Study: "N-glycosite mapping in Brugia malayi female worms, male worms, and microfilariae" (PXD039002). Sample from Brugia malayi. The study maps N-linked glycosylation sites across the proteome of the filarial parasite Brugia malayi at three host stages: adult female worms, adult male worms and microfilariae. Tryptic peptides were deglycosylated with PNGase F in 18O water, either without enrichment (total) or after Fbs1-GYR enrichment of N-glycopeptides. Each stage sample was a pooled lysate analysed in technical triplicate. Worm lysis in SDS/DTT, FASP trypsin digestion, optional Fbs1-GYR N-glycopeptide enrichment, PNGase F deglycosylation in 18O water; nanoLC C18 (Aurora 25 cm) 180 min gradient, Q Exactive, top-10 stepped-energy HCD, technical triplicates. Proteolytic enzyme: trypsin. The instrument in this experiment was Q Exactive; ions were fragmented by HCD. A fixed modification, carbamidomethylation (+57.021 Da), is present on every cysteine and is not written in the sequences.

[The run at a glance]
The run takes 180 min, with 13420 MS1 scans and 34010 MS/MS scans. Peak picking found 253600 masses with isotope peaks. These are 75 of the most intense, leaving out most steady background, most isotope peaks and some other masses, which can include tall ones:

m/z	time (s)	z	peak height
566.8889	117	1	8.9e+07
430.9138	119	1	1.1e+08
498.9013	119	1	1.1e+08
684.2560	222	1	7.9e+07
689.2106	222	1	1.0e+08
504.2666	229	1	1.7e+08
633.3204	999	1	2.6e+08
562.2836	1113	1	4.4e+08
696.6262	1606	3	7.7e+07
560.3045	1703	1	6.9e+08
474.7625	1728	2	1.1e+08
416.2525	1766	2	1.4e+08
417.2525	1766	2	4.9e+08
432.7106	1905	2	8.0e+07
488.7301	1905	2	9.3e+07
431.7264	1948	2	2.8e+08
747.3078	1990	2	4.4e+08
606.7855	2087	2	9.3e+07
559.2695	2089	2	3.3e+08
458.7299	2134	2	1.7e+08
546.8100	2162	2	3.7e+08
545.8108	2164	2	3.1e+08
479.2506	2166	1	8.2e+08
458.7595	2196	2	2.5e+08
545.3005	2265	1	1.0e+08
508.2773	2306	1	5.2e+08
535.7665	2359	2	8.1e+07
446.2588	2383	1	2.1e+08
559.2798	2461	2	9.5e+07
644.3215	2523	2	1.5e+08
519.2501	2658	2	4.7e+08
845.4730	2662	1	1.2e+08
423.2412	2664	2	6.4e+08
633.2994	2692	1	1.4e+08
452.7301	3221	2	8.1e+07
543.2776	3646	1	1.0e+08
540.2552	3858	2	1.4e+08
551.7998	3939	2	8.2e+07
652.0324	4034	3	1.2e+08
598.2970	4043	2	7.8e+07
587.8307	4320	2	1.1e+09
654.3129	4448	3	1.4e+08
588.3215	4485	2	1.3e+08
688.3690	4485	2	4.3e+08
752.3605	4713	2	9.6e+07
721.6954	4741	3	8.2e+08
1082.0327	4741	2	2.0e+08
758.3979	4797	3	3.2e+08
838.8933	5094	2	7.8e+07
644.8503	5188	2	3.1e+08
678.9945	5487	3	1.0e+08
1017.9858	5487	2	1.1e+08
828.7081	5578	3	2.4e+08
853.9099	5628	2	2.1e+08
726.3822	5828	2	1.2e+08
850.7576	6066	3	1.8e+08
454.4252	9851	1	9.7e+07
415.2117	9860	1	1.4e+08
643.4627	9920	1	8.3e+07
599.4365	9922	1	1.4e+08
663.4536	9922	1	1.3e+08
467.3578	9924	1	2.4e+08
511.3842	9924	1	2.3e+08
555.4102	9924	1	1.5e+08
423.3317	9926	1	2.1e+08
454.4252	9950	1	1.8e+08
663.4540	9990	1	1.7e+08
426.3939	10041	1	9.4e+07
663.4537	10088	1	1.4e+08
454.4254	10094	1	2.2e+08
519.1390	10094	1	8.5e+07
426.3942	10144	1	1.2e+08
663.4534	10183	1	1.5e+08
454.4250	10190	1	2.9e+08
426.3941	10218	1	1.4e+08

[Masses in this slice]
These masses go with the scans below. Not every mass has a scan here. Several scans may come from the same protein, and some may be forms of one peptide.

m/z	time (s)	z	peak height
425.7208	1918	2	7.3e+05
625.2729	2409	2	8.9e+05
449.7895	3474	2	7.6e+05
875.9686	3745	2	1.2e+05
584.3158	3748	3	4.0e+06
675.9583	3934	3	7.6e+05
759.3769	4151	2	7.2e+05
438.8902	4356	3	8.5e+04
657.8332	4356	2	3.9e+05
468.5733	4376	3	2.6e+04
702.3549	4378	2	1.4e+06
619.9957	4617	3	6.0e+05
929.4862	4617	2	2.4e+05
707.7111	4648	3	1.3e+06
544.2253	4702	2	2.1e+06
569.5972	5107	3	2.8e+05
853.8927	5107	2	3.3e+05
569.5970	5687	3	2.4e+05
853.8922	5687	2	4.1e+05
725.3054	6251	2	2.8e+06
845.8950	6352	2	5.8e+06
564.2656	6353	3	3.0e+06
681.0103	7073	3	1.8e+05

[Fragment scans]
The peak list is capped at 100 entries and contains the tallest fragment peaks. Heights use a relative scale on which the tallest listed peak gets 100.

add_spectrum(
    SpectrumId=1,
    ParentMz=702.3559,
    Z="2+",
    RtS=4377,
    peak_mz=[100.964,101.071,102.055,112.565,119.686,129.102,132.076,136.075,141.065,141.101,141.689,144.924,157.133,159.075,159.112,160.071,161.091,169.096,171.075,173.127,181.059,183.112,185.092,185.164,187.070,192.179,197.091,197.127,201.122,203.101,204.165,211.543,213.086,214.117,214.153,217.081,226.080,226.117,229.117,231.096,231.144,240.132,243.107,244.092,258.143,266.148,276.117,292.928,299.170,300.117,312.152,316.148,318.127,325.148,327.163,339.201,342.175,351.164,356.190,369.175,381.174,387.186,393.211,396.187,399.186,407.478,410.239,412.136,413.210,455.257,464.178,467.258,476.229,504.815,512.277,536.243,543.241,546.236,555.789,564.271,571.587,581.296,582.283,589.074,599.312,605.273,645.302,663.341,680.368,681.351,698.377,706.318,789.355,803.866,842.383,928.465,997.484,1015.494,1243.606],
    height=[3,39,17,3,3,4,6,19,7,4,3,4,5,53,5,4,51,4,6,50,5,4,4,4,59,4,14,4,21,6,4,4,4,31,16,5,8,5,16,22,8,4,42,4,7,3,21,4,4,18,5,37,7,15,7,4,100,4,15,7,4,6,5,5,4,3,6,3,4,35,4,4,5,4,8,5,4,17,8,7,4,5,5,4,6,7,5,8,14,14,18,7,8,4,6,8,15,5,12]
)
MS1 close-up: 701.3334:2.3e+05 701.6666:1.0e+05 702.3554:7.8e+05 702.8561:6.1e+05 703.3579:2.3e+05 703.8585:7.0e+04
Rank 1: VNQIGSVTESIDAA
Chance of being right: 99%
Source protein: Enolase (W5XWA0)
Peak labels:
101.071 → imm(Q)
102.055 → imm(E)
161.091 → y2
197.091 → b2-17
214.117 → b2
240.132 → int. IGS-18
258.143 → int. IGS
276.117 → y3
299.170 → int. QIG
300.117 → int. TES-18
316.148 → int. SID
318.127 → int. TES
325.148 → b3-17
342.175 → b3
356.190 → int. NQI
387.186 → int. SIDA
413.210 → int. NQIG
455.257 → b4
476.229 → y5
512.277 → b5
581.296 → b6-18
582.283 → b6-17
599.312 → b6
605.273 → y6
680.368 → b7-18
681.351 → b7-17
698.377 → b7
706.318 → y7
928.465 → b9
997.484 → b10-18
1015.494 → b10
1243.606 → b12

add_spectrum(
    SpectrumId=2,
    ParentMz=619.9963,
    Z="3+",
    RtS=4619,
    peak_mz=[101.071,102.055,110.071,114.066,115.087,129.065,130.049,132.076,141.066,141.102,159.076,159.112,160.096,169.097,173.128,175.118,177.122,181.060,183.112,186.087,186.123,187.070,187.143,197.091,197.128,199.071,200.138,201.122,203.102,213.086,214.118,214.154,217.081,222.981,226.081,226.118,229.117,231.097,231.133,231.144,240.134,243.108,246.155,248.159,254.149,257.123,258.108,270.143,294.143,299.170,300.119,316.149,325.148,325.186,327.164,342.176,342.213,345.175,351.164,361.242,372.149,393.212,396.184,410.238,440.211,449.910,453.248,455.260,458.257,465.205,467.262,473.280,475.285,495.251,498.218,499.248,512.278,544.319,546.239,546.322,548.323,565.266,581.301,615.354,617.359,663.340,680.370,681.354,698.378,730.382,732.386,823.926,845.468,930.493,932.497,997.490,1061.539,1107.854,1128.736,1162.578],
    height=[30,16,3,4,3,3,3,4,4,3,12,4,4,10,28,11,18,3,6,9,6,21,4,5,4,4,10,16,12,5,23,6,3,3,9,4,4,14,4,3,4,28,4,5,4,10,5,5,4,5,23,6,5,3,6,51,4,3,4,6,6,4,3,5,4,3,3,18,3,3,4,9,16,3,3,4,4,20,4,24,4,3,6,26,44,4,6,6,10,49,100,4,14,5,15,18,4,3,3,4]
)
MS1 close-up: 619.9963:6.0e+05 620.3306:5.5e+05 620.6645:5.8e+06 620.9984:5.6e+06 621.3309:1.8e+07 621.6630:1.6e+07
Compared with scan 1, the neutral mass is about 454.27 Da heavier. Recurring here: that scan's b2, b3, b4, b5 and b7. Moved by the same mass: that scan's y2 to 615.354 (y6 here), y3 to 730.382 (y7 here), y5 to 930.493 (y9 here).
Rank 1: VNQIGSVTESIDAANLAR
Chance of being right: 99%
Source protein: Enolase (W5XWA0)
Peak labels:
101.071 → imm(Q)
102.055 → imm(E)
175.118 → y1
186.123 → a2
197.091 → b2-17
214.118 → b2
246.155 → y2
257.123 → int. AAN
258.108 → int. DAA
299.170 → int. QIG
316.149 → int. SID
325.148 → b3-17
342.176 → b3
342.213 → y3-17
345.175 → int. GSVT
372.149 → int. DAAN
455.260 → b4
473.280 → y4
495.251 → b5-17
512.278 → b5
544.319 → y5
581.301 → b6-18
615.354 → y6
680.370 → b7-18
681.354 → b7-17
698.378 → b7
730.382 → y7
930.493 → y9
997.490 → b10-18

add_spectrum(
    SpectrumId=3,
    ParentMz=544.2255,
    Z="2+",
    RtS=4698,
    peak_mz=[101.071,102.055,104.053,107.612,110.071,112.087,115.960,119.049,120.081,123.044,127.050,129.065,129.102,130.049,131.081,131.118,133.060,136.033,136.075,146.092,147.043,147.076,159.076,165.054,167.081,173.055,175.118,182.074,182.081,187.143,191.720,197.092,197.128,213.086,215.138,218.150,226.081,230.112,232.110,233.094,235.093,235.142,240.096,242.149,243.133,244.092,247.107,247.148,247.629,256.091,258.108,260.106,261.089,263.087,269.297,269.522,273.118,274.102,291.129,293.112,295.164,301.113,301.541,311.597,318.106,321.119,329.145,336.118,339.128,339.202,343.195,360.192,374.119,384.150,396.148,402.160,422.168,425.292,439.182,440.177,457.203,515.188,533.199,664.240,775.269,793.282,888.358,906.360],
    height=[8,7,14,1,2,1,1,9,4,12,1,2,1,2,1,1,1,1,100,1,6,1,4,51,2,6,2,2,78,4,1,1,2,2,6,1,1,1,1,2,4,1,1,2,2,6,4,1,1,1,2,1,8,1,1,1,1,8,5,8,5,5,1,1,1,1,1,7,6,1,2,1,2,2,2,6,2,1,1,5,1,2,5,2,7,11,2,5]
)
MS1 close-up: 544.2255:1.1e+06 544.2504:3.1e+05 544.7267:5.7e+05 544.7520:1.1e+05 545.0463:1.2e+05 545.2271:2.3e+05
Rank 1: TGDQMMEIY
Chance of being right: 99%
Source protein: Enolase (W5XWA0)
Peak labels:
101.071 → imm(Q)
102.055 → imm(E)
104.053 → imm(M)
131.081 → a2
136.075 → imm(Y)
159.076 → b2
173.055 → int. GD
182.081 → y1
215.138 → int. EI-28
232.110 → int. QM-28
233.094 → int. ME-28
235.093 → int. MM-28
243.133 → int. EI
244.092 → int. DQ
256.091 → b3-18
260.106 → int. QM
261.089 → int. ME
263.087 → int. MM
274.102 → b3
295.164 → y2
301.113 → int. GDQ
384.150 → b4-18
402.160 → b4
515.188 → b5-18
533.199 → b5
664.240 → b6
775.269 → b7-18
793.282 → b7
888.358 → b8-18
906.360 → b8

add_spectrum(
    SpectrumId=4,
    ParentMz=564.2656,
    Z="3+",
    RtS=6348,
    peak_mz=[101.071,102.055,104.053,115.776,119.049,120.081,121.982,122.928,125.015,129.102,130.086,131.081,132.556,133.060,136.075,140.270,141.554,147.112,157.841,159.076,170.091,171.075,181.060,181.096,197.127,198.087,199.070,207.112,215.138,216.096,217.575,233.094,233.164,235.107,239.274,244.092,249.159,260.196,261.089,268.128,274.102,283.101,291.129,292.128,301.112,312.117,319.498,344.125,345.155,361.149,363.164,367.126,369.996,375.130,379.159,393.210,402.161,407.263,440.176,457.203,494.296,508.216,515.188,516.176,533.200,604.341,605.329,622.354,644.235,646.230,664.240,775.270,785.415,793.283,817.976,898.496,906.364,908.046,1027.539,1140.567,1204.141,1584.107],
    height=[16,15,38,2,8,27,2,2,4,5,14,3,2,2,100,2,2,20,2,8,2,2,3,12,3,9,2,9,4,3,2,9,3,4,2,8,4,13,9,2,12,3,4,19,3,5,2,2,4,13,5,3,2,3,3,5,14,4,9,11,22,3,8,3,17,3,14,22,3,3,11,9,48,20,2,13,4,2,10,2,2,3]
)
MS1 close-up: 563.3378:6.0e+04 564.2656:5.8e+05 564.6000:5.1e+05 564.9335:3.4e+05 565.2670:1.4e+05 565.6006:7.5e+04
Against scan 3, this peptide measures about 603.34 Da heavier. The peaks in common include scan 3's b2, b3, b4, b5, b6, b7 and b8. Shifted by that mass: scan 3's y1 to 785.415 (y6 here), y2 to 898.496 (y7 here).
Rank 1: TGDQMMEIYQSFIK
Chance of being right: 99%
Source protein: Enolase (W5XWA0)
Peak labels:
101.071 → imm(Q)
102.055 → imm(E)
104.053 → imm(M)
120.081 → imm(F)
129.102 → y1-18
130.086 → y1-17
131.081 → a2
136.075 → imm(Y)
147.112 → y1
159.076 → b2
198.087 → int. QS-18
207.112 → int. SF-28
216.096 → int. QS
233.094 → int. ME-28
235.107 → int. SF
244.092 → int. DQ
260.196 → y2
261.089 → int. ME
274.102 → b3
292.128 → int. YQ
301.112 → int. GDQ
345.155 → int. QSF-18
361.149 → int. YQS-18
363.164 → int. QSF
375.130 → int. DQM
379.159 → int. YQS
393.210 → y6^2
402.161 → b4
407.263 → y3
494.296 → y4
515.188 → b5-18
516.176 → b5-17
533.200 → b5
604.341 → y5-18
605.329 → y5-17
622.354 → y5
646.230 → b6-18
664.240 → b6
775.270 → b7-18
785.415 → y6
793.283 → b7
898.496 → y7
906.364 → b8
1027.539 → y8
1140.567 → y9-18

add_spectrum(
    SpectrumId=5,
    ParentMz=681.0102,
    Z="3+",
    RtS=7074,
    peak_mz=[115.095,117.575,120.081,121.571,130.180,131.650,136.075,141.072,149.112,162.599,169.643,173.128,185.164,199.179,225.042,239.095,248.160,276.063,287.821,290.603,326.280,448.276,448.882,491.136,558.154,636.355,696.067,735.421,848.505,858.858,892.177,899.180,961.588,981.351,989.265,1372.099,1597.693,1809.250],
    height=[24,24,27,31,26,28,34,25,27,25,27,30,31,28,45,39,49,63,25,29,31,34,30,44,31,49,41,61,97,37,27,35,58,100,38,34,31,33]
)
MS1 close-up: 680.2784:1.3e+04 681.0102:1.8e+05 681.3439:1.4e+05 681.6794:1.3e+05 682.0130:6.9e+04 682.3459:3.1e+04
Rank 1: EFCDISNDVIIVTSSLTK
Chance of being right: 90%
Source protein: Gamma-coat protein (bma-copg-1, A0A0H5S9F9)
Peak labels:
120.081 → imm(F)
248.160 → y2
448.276 → y4
636.355 → y6
735.421 → y7
848.505 → y8
961.588 → y9
981.351 → b8

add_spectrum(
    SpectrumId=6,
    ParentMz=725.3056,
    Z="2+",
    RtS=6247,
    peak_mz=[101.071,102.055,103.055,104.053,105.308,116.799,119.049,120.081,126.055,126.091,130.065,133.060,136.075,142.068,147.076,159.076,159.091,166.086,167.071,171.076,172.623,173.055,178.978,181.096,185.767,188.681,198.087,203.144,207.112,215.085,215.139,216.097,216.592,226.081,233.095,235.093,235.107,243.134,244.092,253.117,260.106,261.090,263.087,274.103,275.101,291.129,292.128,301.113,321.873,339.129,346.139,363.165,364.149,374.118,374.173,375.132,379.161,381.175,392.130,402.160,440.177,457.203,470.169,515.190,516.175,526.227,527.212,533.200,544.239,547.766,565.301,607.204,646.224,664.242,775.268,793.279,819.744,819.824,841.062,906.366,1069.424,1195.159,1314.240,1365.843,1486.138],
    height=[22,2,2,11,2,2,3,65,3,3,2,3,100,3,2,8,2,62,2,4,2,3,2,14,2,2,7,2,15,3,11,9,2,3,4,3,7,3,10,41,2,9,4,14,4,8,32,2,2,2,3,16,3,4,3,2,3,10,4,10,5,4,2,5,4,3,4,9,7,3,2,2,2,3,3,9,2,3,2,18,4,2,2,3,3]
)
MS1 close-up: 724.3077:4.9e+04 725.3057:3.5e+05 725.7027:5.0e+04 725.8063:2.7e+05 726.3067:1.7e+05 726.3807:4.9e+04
Against scan 4, this peptide measures about 241.18 Da lighter. Shared peaks include that scan's b2, b3, b4, b5, b6, b7 and b8. Moved by the same mass: scan 4's y3 to 166.086 (y1 here), y4 to 253.117 (y2 here), y5 to 381.175 (y3 here), y6 to 544.239 (y4 here).
Rank 1: TGDQMMEIYQSF
Chance of being right: 99%
Source protein: Enolase (W5XWA0)
Peak labels:
101.071 → imm(Q)
102.055 → imm(E)
104.053 → imm(M)
120.081 → imm(F)
136.075 → imm(Y)
159.076 → b2
166.086 → y1
173.055 → int. GD
198.087 → int. QS-18
215.139 → int. EI-28
216.097 → int. QS
233.095 → int. ME-28
235.093 → int. MM-28
235.107 → y2-18
243.134 → int. EI
244.092 → int. DQ
253.117 → y2
260.106 → int. QM
261.090 → int. ME
263.087 → int. MM
274.103 → b3
292.128 → int. YQ
301.113 → int. GDQ
363.165 → y3-18
364.149 → y3-17
374.118 → int. MME-18
374.173 → int. MEI
375.132 → int. DQM
379.161 → int. YQS
381.175 → y3
392.130 → int. MME
402.160 → b4
515.190 → b5-18
516.175 → b5-17
526.227 → y4-18
527.212 → y4-17
533.200 → b5
544.239 → y4
646.224 → b6-18
664.242 → b6
775.268 → b7-18
793.279 → b7
906.366 → b8
1069.424 → b9

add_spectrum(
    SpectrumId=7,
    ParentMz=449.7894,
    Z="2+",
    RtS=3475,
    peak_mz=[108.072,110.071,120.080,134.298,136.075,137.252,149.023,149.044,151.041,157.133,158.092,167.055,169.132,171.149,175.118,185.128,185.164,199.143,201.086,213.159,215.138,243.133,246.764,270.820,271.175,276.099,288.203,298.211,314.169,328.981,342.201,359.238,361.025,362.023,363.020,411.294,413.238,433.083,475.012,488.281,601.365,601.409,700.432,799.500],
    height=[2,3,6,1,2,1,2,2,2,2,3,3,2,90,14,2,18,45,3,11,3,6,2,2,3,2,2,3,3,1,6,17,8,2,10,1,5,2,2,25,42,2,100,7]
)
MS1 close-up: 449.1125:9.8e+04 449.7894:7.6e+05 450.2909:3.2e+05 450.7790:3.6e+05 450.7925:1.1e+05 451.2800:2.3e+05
Rank 1: VVVIEAIR
Chance of being right: 99%
Source protein: Gamma-coat protein (bma-copg-1, A0A0H5S9F9)
Peak labels:
157.133 → int. AI-28
158.092 → y1-17
171.149 → a2
175.118 → y1
185.128 → int. AI
185.164 → int. VI-28
199.143 → b2
201.086 → int. EA
213.159 → int. VI
215.138 → int. IE-28
243.133 → int. IE
271.175 → y2-17
288.203 → y2
298.211 → b3
314.169 → int. IEA
342.201 → int. VIE
359.238 → y3
411.294 → b4
413.238 → int. VIEA
488.281 → y4
601.365 → y5
700.432 → y6
799.500 → y7

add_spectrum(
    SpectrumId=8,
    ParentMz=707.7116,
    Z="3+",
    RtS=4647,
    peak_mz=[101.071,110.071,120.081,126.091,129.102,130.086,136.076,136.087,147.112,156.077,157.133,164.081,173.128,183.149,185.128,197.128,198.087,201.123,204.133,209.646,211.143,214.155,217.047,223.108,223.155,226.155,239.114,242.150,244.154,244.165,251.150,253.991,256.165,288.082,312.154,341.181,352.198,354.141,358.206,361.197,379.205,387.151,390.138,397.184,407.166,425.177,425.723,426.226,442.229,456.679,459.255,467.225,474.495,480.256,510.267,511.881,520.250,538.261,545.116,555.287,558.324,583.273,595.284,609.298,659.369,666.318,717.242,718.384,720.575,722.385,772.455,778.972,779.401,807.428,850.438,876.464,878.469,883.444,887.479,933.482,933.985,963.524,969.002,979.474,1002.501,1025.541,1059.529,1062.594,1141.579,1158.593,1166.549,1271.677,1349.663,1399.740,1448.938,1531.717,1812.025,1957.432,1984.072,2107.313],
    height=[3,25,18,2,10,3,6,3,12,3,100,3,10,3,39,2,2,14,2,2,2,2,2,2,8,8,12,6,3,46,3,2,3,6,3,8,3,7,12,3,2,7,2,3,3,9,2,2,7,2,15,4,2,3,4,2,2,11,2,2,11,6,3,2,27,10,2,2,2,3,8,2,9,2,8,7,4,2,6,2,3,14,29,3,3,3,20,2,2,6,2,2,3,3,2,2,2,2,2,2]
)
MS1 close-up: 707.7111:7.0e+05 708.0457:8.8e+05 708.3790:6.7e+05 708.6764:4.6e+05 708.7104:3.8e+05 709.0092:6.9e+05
Rank 1: ALAN(+0.98)THIQIVGDDLTVTNPK
Chance of being right: 55%
Source protein: Enolase (W5XWA0), if the peptide is right
Peak labels:
101.071 → imm(Q)
110.071 → imm(H)
129.102 → y1-18
130.086 → y1-17
147.112 → y1
157.133 → a2
173.128 → int. TV-28
185.128 → b2
201.123 → int. TV
214.155 → int. IQ-28
223.155 → int. HI-28
226.155 → y2-18
239.114 → int. TH
242.150 → int. IQ
244.165 → y2
251.150 → int. HI
256.165 → b3
288.082 → int. GDD
341.181 → y3-17
352.198 → int. THI
354.141 → int. N(+0.98)TH
358.206 → y3
379.205 → int. HIQ
387.151 → int. VGDD
425.177 → int. AN(+0.98)TH
425.723 → b8^2
442.229 → y4-17
459.255 → y4
467.225 → int. N(+0.98)THI
480.256 → int. THIQ
558.324 → y5
609.298 → b6
659.369 → y6
722.385 → b7
772.455 → y7
850.438 → b8
887.479 → y8
933.482 → y17^2
933.985 → y17^2+i
963.524 → b9
969.002 → y18^2
1002.501 → y9
1025.541 → y19^2
1059.529 → y10
1062.594 → b10
1141.579 → y11-17
1158.593 → y11
1271.677 → y12
1349.663 → b13
1399.740 → y13

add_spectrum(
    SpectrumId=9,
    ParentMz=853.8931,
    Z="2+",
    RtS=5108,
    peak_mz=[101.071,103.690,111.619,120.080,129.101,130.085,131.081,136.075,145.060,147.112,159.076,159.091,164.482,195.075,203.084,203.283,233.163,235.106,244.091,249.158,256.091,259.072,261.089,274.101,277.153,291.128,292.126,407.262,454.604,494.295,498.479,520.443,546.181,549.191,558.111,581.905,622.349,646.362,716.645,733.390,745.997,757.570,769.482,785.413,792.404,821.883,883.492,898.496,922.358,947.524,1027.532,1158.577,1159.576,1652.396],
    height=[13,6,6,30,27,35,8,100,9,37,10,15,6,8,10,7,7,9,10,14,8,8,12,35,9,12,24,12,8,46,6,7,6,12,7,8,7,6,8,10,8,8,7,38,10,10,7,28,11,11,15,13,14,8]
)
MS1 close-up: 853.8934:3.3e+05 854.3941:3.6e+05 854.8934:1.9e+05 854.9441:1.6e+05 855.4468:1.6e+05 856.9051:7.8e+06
Against scan 4, the neutral mass is about 16.00 Da heavier. Shared peaks include that scan's b3, y1, y3, y4, y5, y6, y7 and y8. Moved by the same mass: that scan's b5 to 549.191, b8 to 922.358.
Rank 1: TGDQM(+15.99)MEIYQSFIK
Chance of being right: 99%
Source protein: Enolase (W5XWA0)
Peak labels:
101.071 → imm(Q)
120.080 → imm(F)
129.101 → y1-18
130.085 → y1-17
131.081 → a2
136.075 → imm(Y)
147.112 → y1
159.076 → b2
235.106 → int. SF
244.091 → int. DQ
249.158 → int. IY-28
256.091 → b3-18
261.089 → int. ME
274.101 → b3
277.153 → int. IY
292.126 → int. YQ
407.262 → y3
494.295 → y4
549.191 → b5
622.349 → y5
785.413 → y6
821.883 → p-64^2
898.496 → y7
922.358 → b8
1027.532 → y8
1158.577 → y9
1159.576 → y9+i

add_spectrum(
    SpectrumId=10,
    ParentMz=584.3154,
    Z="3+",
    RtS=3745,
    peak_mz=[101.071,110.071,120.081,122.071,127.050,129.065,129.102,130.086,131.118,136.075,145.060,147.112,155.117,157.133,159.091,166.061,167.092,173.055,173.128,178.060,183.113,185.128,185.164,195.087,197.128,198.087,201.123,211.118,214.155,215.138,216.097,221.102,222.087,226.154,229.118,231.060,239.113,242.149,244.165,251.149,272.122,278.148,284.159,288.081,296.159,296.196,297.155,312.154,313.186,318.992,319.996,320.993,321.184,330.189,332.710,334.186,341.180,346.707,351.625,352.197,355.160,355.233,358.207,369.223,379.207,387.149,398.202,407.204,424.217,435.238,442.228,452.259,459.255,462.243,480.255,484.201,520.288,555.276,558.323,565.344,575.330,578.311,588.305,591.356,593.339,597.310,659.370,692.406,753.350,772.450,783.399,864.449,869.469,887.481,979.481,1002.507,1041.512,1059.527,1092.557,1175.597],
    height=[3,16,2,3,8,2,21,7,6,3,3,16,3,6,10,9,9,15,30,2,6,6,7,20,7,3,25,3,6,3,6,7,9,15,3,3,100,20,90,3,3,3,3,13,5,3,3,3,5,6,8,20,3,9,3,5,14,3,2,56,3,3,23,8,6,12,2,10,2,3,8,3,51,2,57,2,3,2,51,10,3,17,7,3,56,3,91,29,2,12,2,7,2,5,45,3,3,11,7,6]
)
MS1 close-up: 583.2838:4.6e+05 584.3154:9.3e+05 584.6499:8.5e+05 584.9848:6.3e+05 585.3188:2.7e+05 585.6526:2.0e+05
Rank 1: THIQIVGDDLTVTNPK
Chance of being right: 99%
Source protein: Enolase (W5XWA0)
Peak labels:
101.071 → imm(Q)
110.071 → imm(H)
129.102 → y1-18
130.086 → y1-17
145.060 → int. GD-28
147.112 → y1
173.055 → int. GD
173.128 → int. TV-28
183.113 → int. TV-18
197.128 → int. LT-18
198.087 → int. TN-18
201.123 → int. TV
211.118 → a2
214.155 → int. IQ-28
215.138 → int. LT
216.097 → int. TN
221.102 → b2-18
226.154 → y2-18
229.118 → int. DL
231.060 → int. DD
239.113 → b2
242.149 → int. IQ
244.165 → y2
251.149 → int. HI
272.122 → int. VGD
288.081 → int. GDD
321.184 → y6-18^2
330.189 → y6^2
334.186 → b3-18
341.180 → y3-17
346.707 → b6^2
352.197 → b3
355.233 → int. IQI
358.207 → y3
379.207 → int. HIQ
387.149 → int. VGDD
424.217 → b8-17^2
435.238 → y8-18^2
442.228 → y4-17
452.259 → a4
459.255 → y4
462.243 → b4-18
480.255 → b4
558.323 → y5
565.344 → a5
575.330 → b5-18
578.311 → p-18^3
588.305 → b11-18^2
593.339 → b5
597.310 → b11^2
659.370 → y6
692.406 → b6
772.450 → y7
864.449 → b8
869.469 → y8-18
887.481 → y8
979.481 → b9
1002.507 → y9
1041.512 → y10-18
1059.527 → y10
1092.557 → b10
1175.597 → b11-18

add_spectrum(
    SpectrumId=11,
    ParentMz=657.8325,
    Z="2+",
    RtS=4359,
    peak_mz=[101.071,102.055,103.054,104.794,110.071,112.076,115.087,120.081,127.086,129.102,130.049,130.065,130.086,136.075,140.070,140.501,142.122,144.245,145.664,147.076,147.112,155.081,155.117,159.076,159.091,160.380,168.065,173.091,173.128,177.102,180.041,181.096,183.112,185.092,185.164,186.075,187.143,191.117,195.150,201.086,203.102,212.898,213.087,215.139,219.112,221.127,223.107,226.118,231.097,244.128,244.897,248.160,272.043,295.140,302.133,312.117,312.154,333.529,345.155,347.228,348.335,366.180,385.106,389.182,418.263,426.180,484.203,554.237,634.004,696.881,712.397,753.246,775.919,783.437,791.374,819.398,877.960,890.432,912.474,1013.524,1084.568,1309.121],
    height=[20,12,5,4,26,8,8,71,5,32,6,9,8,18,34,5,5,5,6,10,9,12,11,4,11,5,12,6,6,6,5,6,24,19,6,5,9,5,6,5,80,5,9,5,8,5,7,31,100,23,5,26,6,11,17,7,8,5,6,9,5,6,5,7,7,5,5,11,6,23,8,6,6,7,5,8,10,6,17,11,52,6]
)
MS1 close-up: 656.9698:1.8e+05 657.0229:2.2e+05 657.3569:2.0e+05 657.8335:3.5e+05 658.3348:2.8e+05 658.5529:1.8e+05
Rank 1: TEATEAFFAVTK
Chance of being right: 99%
Source protein: Gamma-coat protein (bma-copg-1, A0A0H5S9F9)
Peak labels:
102.055 → imm(E)
120.081 → imm(F)
129.102 → y1-18
130.086 → y1-17
147.112 → y1
155.081 → int. AT-18
173.091 → int. AT
191.117 → int. AF-28
201.086 → int. EA
203.102 → a2
213.087 → b2-18
219.112 → int. AF
231.097 → b2
248.160 → y2
295.140 → int. FF
302.133 → b3
347.228 → y3
366.180 → int. AFF
418.263 → y4
712.397 → y6
783.437 → y7
912.474 → y8
1013.524 → y9
1084.568 → y10

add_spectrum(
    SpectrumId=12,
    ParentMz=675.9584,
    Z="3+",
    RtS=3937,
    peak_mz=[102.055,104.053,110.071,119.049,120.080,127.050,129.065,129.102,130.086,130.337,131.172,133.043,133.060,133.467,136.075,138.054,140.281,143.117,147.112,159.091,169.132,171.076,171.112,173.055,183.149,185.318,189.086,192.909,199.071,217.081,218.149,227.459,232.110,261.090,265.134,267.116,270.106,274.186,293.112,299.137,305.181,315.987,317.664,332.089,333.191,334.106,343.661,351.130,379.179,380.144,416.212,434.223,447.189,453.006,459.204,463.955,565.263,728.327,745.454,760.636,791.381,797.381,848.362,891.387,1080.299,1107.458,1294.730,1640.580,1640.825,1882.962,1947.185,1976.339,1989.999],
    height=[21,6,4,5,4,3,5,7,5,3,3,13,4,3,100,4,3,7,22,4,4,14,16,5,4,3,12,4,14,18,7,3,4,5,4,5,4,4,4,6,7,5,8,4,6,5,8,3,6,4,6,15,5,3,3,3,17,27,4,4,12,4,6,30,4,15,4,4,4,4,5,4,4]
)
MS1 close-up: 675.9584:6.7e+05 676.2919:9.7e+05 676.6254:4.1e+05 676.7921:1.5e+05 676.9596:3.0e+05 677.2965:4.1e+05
Rank 1: VAIAM(+15.99)DCAASEYYMESAK
Chance of being right: 99%
Source protein: Enolase (W5XWA0)
Peak labels:
102.055 → imm(E)
104.053 → imm(M)
129.102 → y1-18
130.086 → y1-17
133.043 → imm(C(cam))
136.075 → imm(Y)
143.117 → a2
147.112 → y1
171.112 → b2
189.086 → int. SE-28
199.071 → int. SE-18
217.081 → int. SE
218.149 → y2
261.090 → int. ME
293.112 → int. EY
305.181 → y3
334.106 → int. AM(+15.99)D
380.144 → int. SEY
416.212 → y4-18
434.223 → y4
447.189 → int. IAM(+15.99)D
565.263 → y5
728.327 → y6
848.362 → b8
891.387 → y7
1107.458 → y9

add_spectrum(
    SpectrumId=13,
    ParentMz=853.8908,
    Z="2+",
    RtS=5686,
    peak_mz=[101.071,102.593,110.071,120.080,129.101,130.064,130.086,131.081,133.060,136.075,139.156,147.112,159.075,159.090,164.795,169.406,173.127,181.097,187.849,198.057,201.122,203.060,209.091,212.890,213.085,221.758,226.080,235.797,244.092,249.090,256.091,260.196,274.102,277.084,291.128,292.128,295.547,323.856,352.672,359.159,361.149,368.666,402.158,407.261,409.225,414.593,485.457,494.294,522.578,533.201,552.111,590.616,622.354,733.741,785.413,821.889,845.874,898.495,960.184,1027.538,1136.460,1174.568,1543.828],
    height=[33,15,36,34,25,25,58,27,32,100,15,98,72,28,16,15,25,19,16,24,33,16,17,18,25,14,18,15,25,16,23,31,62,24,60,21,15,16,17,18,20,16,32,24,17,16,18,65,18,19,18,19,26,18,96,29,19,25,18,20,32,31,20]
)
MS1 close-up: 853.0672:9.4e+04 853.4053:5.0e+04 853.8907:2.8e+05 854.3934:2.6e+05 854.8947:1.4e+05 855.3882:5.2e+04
The same precursor as scan 9, but 10 min later. A modification may sit on another residue here, which would move the fragments between the two sites. The peaks in common include scan 9's b3, y1, y3, y4, y5, y6, y7 and y8.
Rank 1: TGDQMM(+15.99)EIYQSFIK
Chance of being right: 99%
Source protein: Enolase (W5XWA0)
Peak labels:
101.071 → imm(Q)
120.080 → imm(F)
129.101 → y1-18
130.086 → y1-17
131.081 → a2
136.075 → imm(Y)
147.112 → y1
159.075 → b2
244.092 → int. DQ
249.090 → int. M(+15.99)E-28
256.091 → b3-18
260.196 → y2
274.102 → b3
277.084 → int. M(+15.99)E
292.128 → int. YQ
402.158 → b4
407.261 → y3
494.294 → y4
533.201 → b5
622.354 → y5
785.413 → y6
821.889 → p-64^2
898.495 → y7
1027.538 → y8
1174.568 → y9

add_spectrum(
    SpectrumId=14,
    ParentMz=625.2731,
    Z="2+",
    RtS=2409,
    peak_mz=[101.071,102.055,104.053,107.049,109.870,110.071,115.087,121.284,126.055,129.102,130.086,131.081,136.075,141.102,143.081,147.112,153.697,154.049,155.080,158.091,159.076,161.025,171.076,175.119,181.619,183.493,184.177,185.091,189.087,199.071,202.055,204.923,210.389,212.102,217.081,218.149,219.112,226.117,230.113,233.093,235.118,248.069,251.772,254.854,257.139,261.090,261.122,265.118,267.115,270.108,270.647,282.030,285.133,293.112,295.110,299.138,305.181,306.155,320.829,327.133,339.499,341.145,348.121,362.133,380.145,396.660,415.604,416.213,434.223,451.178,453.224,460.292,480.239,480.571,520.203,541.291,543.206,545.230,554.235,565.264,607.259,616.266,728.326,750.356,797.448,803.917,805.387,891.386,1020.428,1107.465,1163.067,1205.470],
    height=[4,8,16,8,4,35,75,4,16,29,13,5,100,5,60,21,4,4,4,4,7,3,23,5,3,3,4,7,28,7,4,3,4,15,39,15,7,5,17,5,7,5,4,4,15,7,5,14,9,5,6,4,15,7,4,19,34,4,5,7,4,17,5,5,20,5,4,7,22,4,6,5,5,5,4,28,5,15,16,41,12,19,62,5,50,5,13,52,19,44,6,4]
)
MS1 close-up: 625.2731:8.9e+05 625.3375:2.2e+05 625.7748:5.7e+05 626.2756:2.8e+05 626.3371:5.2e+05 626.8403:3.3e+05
Compared with scan 12, the neutral mass is about 776.32 Da lighter. Recurring here: that scan's y1, y2, y3, y4, y5, y6, y7 and y9.
Rank 1: AASEYYMESAK
Chance of being right: 99%
Source protein: Enolase (W5XWA0)
Peak labels:
102.055 → imm(E)
104.053 → imm(M)
115.087 → a2
129.102 → y1-18
130.086 → y1-17
131.081 → int. AS-28
136.075 → imm(Y)
143.081 → b2
147.112 → y1
159.076 → int. AS
189.087 → int. SE-28
199.071 → int. SE-18
212.102 → b3-18
217.081 → int. SE
218.149 → y2
230.113 → b3
233.093 → int. ME-28
261.090 → int. ME
265.118 → int. EY-28
267.115 → int. YM-28
293.112 → int. EY
295.110 → int. YM
299.138 → int. YY-28
305.181 → y3
327.133 → int. YY
341.145 → b4-18
348.121 → int. MES
362.133 → int. SEY-18
380.145 → int. SEY
416.213 → y4-18
434.223 → y4
451.178 → int. ASEY
543.206 → int. SEYY
545.230 → y9-18^2
554.235 → y9^2
565.264 → y5
616.266 → p-18^2
728.326 → y6
891.386 → y7
1020.428 → y8
1107.465 → y9

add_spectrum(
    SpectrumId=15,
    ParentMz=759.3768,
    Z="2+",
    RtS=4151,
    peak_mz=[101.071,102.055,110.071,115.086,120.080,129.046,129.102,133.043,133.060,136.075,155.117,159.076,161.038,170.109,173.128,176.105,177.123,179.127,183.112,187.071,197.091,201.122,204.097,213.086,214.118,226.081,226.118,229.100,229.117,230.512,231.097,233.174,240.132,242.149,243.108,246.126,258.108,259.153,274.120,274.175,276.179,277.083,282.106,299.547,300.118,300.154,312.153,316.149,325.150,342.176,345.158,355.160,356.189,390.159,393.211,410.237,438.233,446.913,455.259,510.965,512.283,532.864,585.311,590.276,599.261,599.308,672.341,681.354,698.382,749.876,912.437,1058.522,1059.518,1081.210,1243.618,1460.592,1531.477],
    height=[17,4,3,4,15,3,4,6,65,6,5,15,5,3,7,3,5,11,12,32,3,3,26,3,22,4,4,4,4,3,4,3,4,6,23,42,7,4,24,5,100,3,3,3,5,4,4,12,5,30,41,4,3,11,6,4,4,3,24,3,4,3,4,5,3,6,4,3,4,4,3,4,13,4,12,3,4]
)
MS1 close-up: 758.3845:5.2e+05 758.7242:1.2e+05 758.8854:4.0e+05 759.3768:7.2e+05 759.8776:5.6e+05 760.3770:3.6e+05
Relative to scan 1, the neutral mass is about 114.04 Da heavier. Recurring here: scan 1's b2, b3, b4, b5, b6, b7 and b12. Moved by the same mass: scan 1's y3 to 390.159 (y4 here), y5 to 590.276 (y6 here).
Rank 1: VNQIGSVTESIDAAN
Chance of being right: 99%
Source protein: Enolase (W5XWA0)
Peak labels:
101.071 → imm(Q)
102.055 → imm(E)
133.060 → y1
187.071 → y2-17
197.091 → b2-17
204.097 → y2
214.118 → b2
258.108 → y3-17
300.154 → int. IDA
316.149 → int. SID
325.150 → b3-17
342.176 → b3
356.189 → int. NQI
390.159 → y4
438.233 → b4-17
455.259 → b4
512.283 → b5
590.276 → y6
599.308 → b6
681.354 → b7-17
698.382 → b7
1243.618 → b12

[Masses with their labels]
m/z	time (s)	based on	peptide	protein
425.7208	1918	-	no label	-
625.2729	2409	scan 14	AASEYYMESAK	Enolase (W5XWA0)
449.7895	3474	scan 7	VVVIEAIR	bma-copg-1
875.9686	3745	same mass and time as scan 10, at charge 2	THIQIVGDDLTVTNPK	Enolase (W5XWA0)
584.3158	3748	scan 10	THIQIVGDDLTVTNPK	Enolase (W5XWA0)
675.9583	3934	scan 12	VAIAM(+15.99)DCAASEYYMESAK	Enolase (W5XWA0)
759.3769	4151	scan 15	VNQIGSVTESIDAAN	Enolase (W5XWA0)
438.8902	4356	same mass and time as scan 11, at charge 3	TEATEAFFAVTK	bma-copg-1
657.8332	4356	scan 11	TEATEAFFAVTK	bma-copg-1
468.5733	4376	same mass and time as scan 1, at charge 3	VNQIGSVTESIDAA	Enolase (W5XWA0)
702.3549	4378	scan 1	VNQIGSVTESIDAA	Enolase (W5XWA0)
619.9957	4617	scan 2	VNQIGSVTESIDAANLAR	Enolase (W5XWA0)
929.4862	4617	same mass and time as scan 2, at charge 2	VNQIGSVTESIDAANLAR	Enolase (W5XWA0)
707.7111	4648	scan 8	ALAN(+0.98)THIQIVGDDLTVTNPK (uncertain)	Enolase (W5XWA0), if the peptide is right
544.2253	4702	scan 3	TGDQMMEIY	Enolase (W5XWA0)
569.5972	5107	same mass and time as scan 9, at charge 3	TGDQM(+15.99)MEIYQSFIK	Enolase (W5XWA0)
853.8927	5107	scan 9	TGDQM(+15.99)MEIYQSFIK	Enolase (W5XWA0)
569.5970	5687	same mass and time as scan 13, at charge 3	TGDQMM(+15.99)EIYQSFIK	Enolase (W5XWA0)
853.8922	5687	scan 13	TGDQMM(+15.99)EIYQSFIK	Enolase (W5XWA0)
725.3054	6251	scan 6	TGDQMMEIYQSF	Enolase (W5XWA0)
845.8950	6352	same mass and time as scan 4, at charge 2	TGDQMMEIYQSFIK	Enolase (W5XWA0)
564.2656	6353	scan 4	TGDQMMEIYQSFIK	Enolase (W5XWA0)
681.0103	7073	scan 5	EFCDISNDVIIVTSSLTK	bma-copg-1

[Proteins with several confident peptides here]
- Scans 1, 2, 3, 4, 6, 9, 10, 12, 13, 14 and 15: 9 peptides of Enolase (W5XWA0). These scans cover residues 240-257, 275-288, 314-329 and 347-364 of its 436 residues. Scan 8 may belong here too.
- Scans 5, 7 and 11: 3 peptides of Gamma-coat protein (bma-copg-1, A0A0H5S9F9). These scans cover residues 74-85, 104-121 and 387-394 of its 892 residues.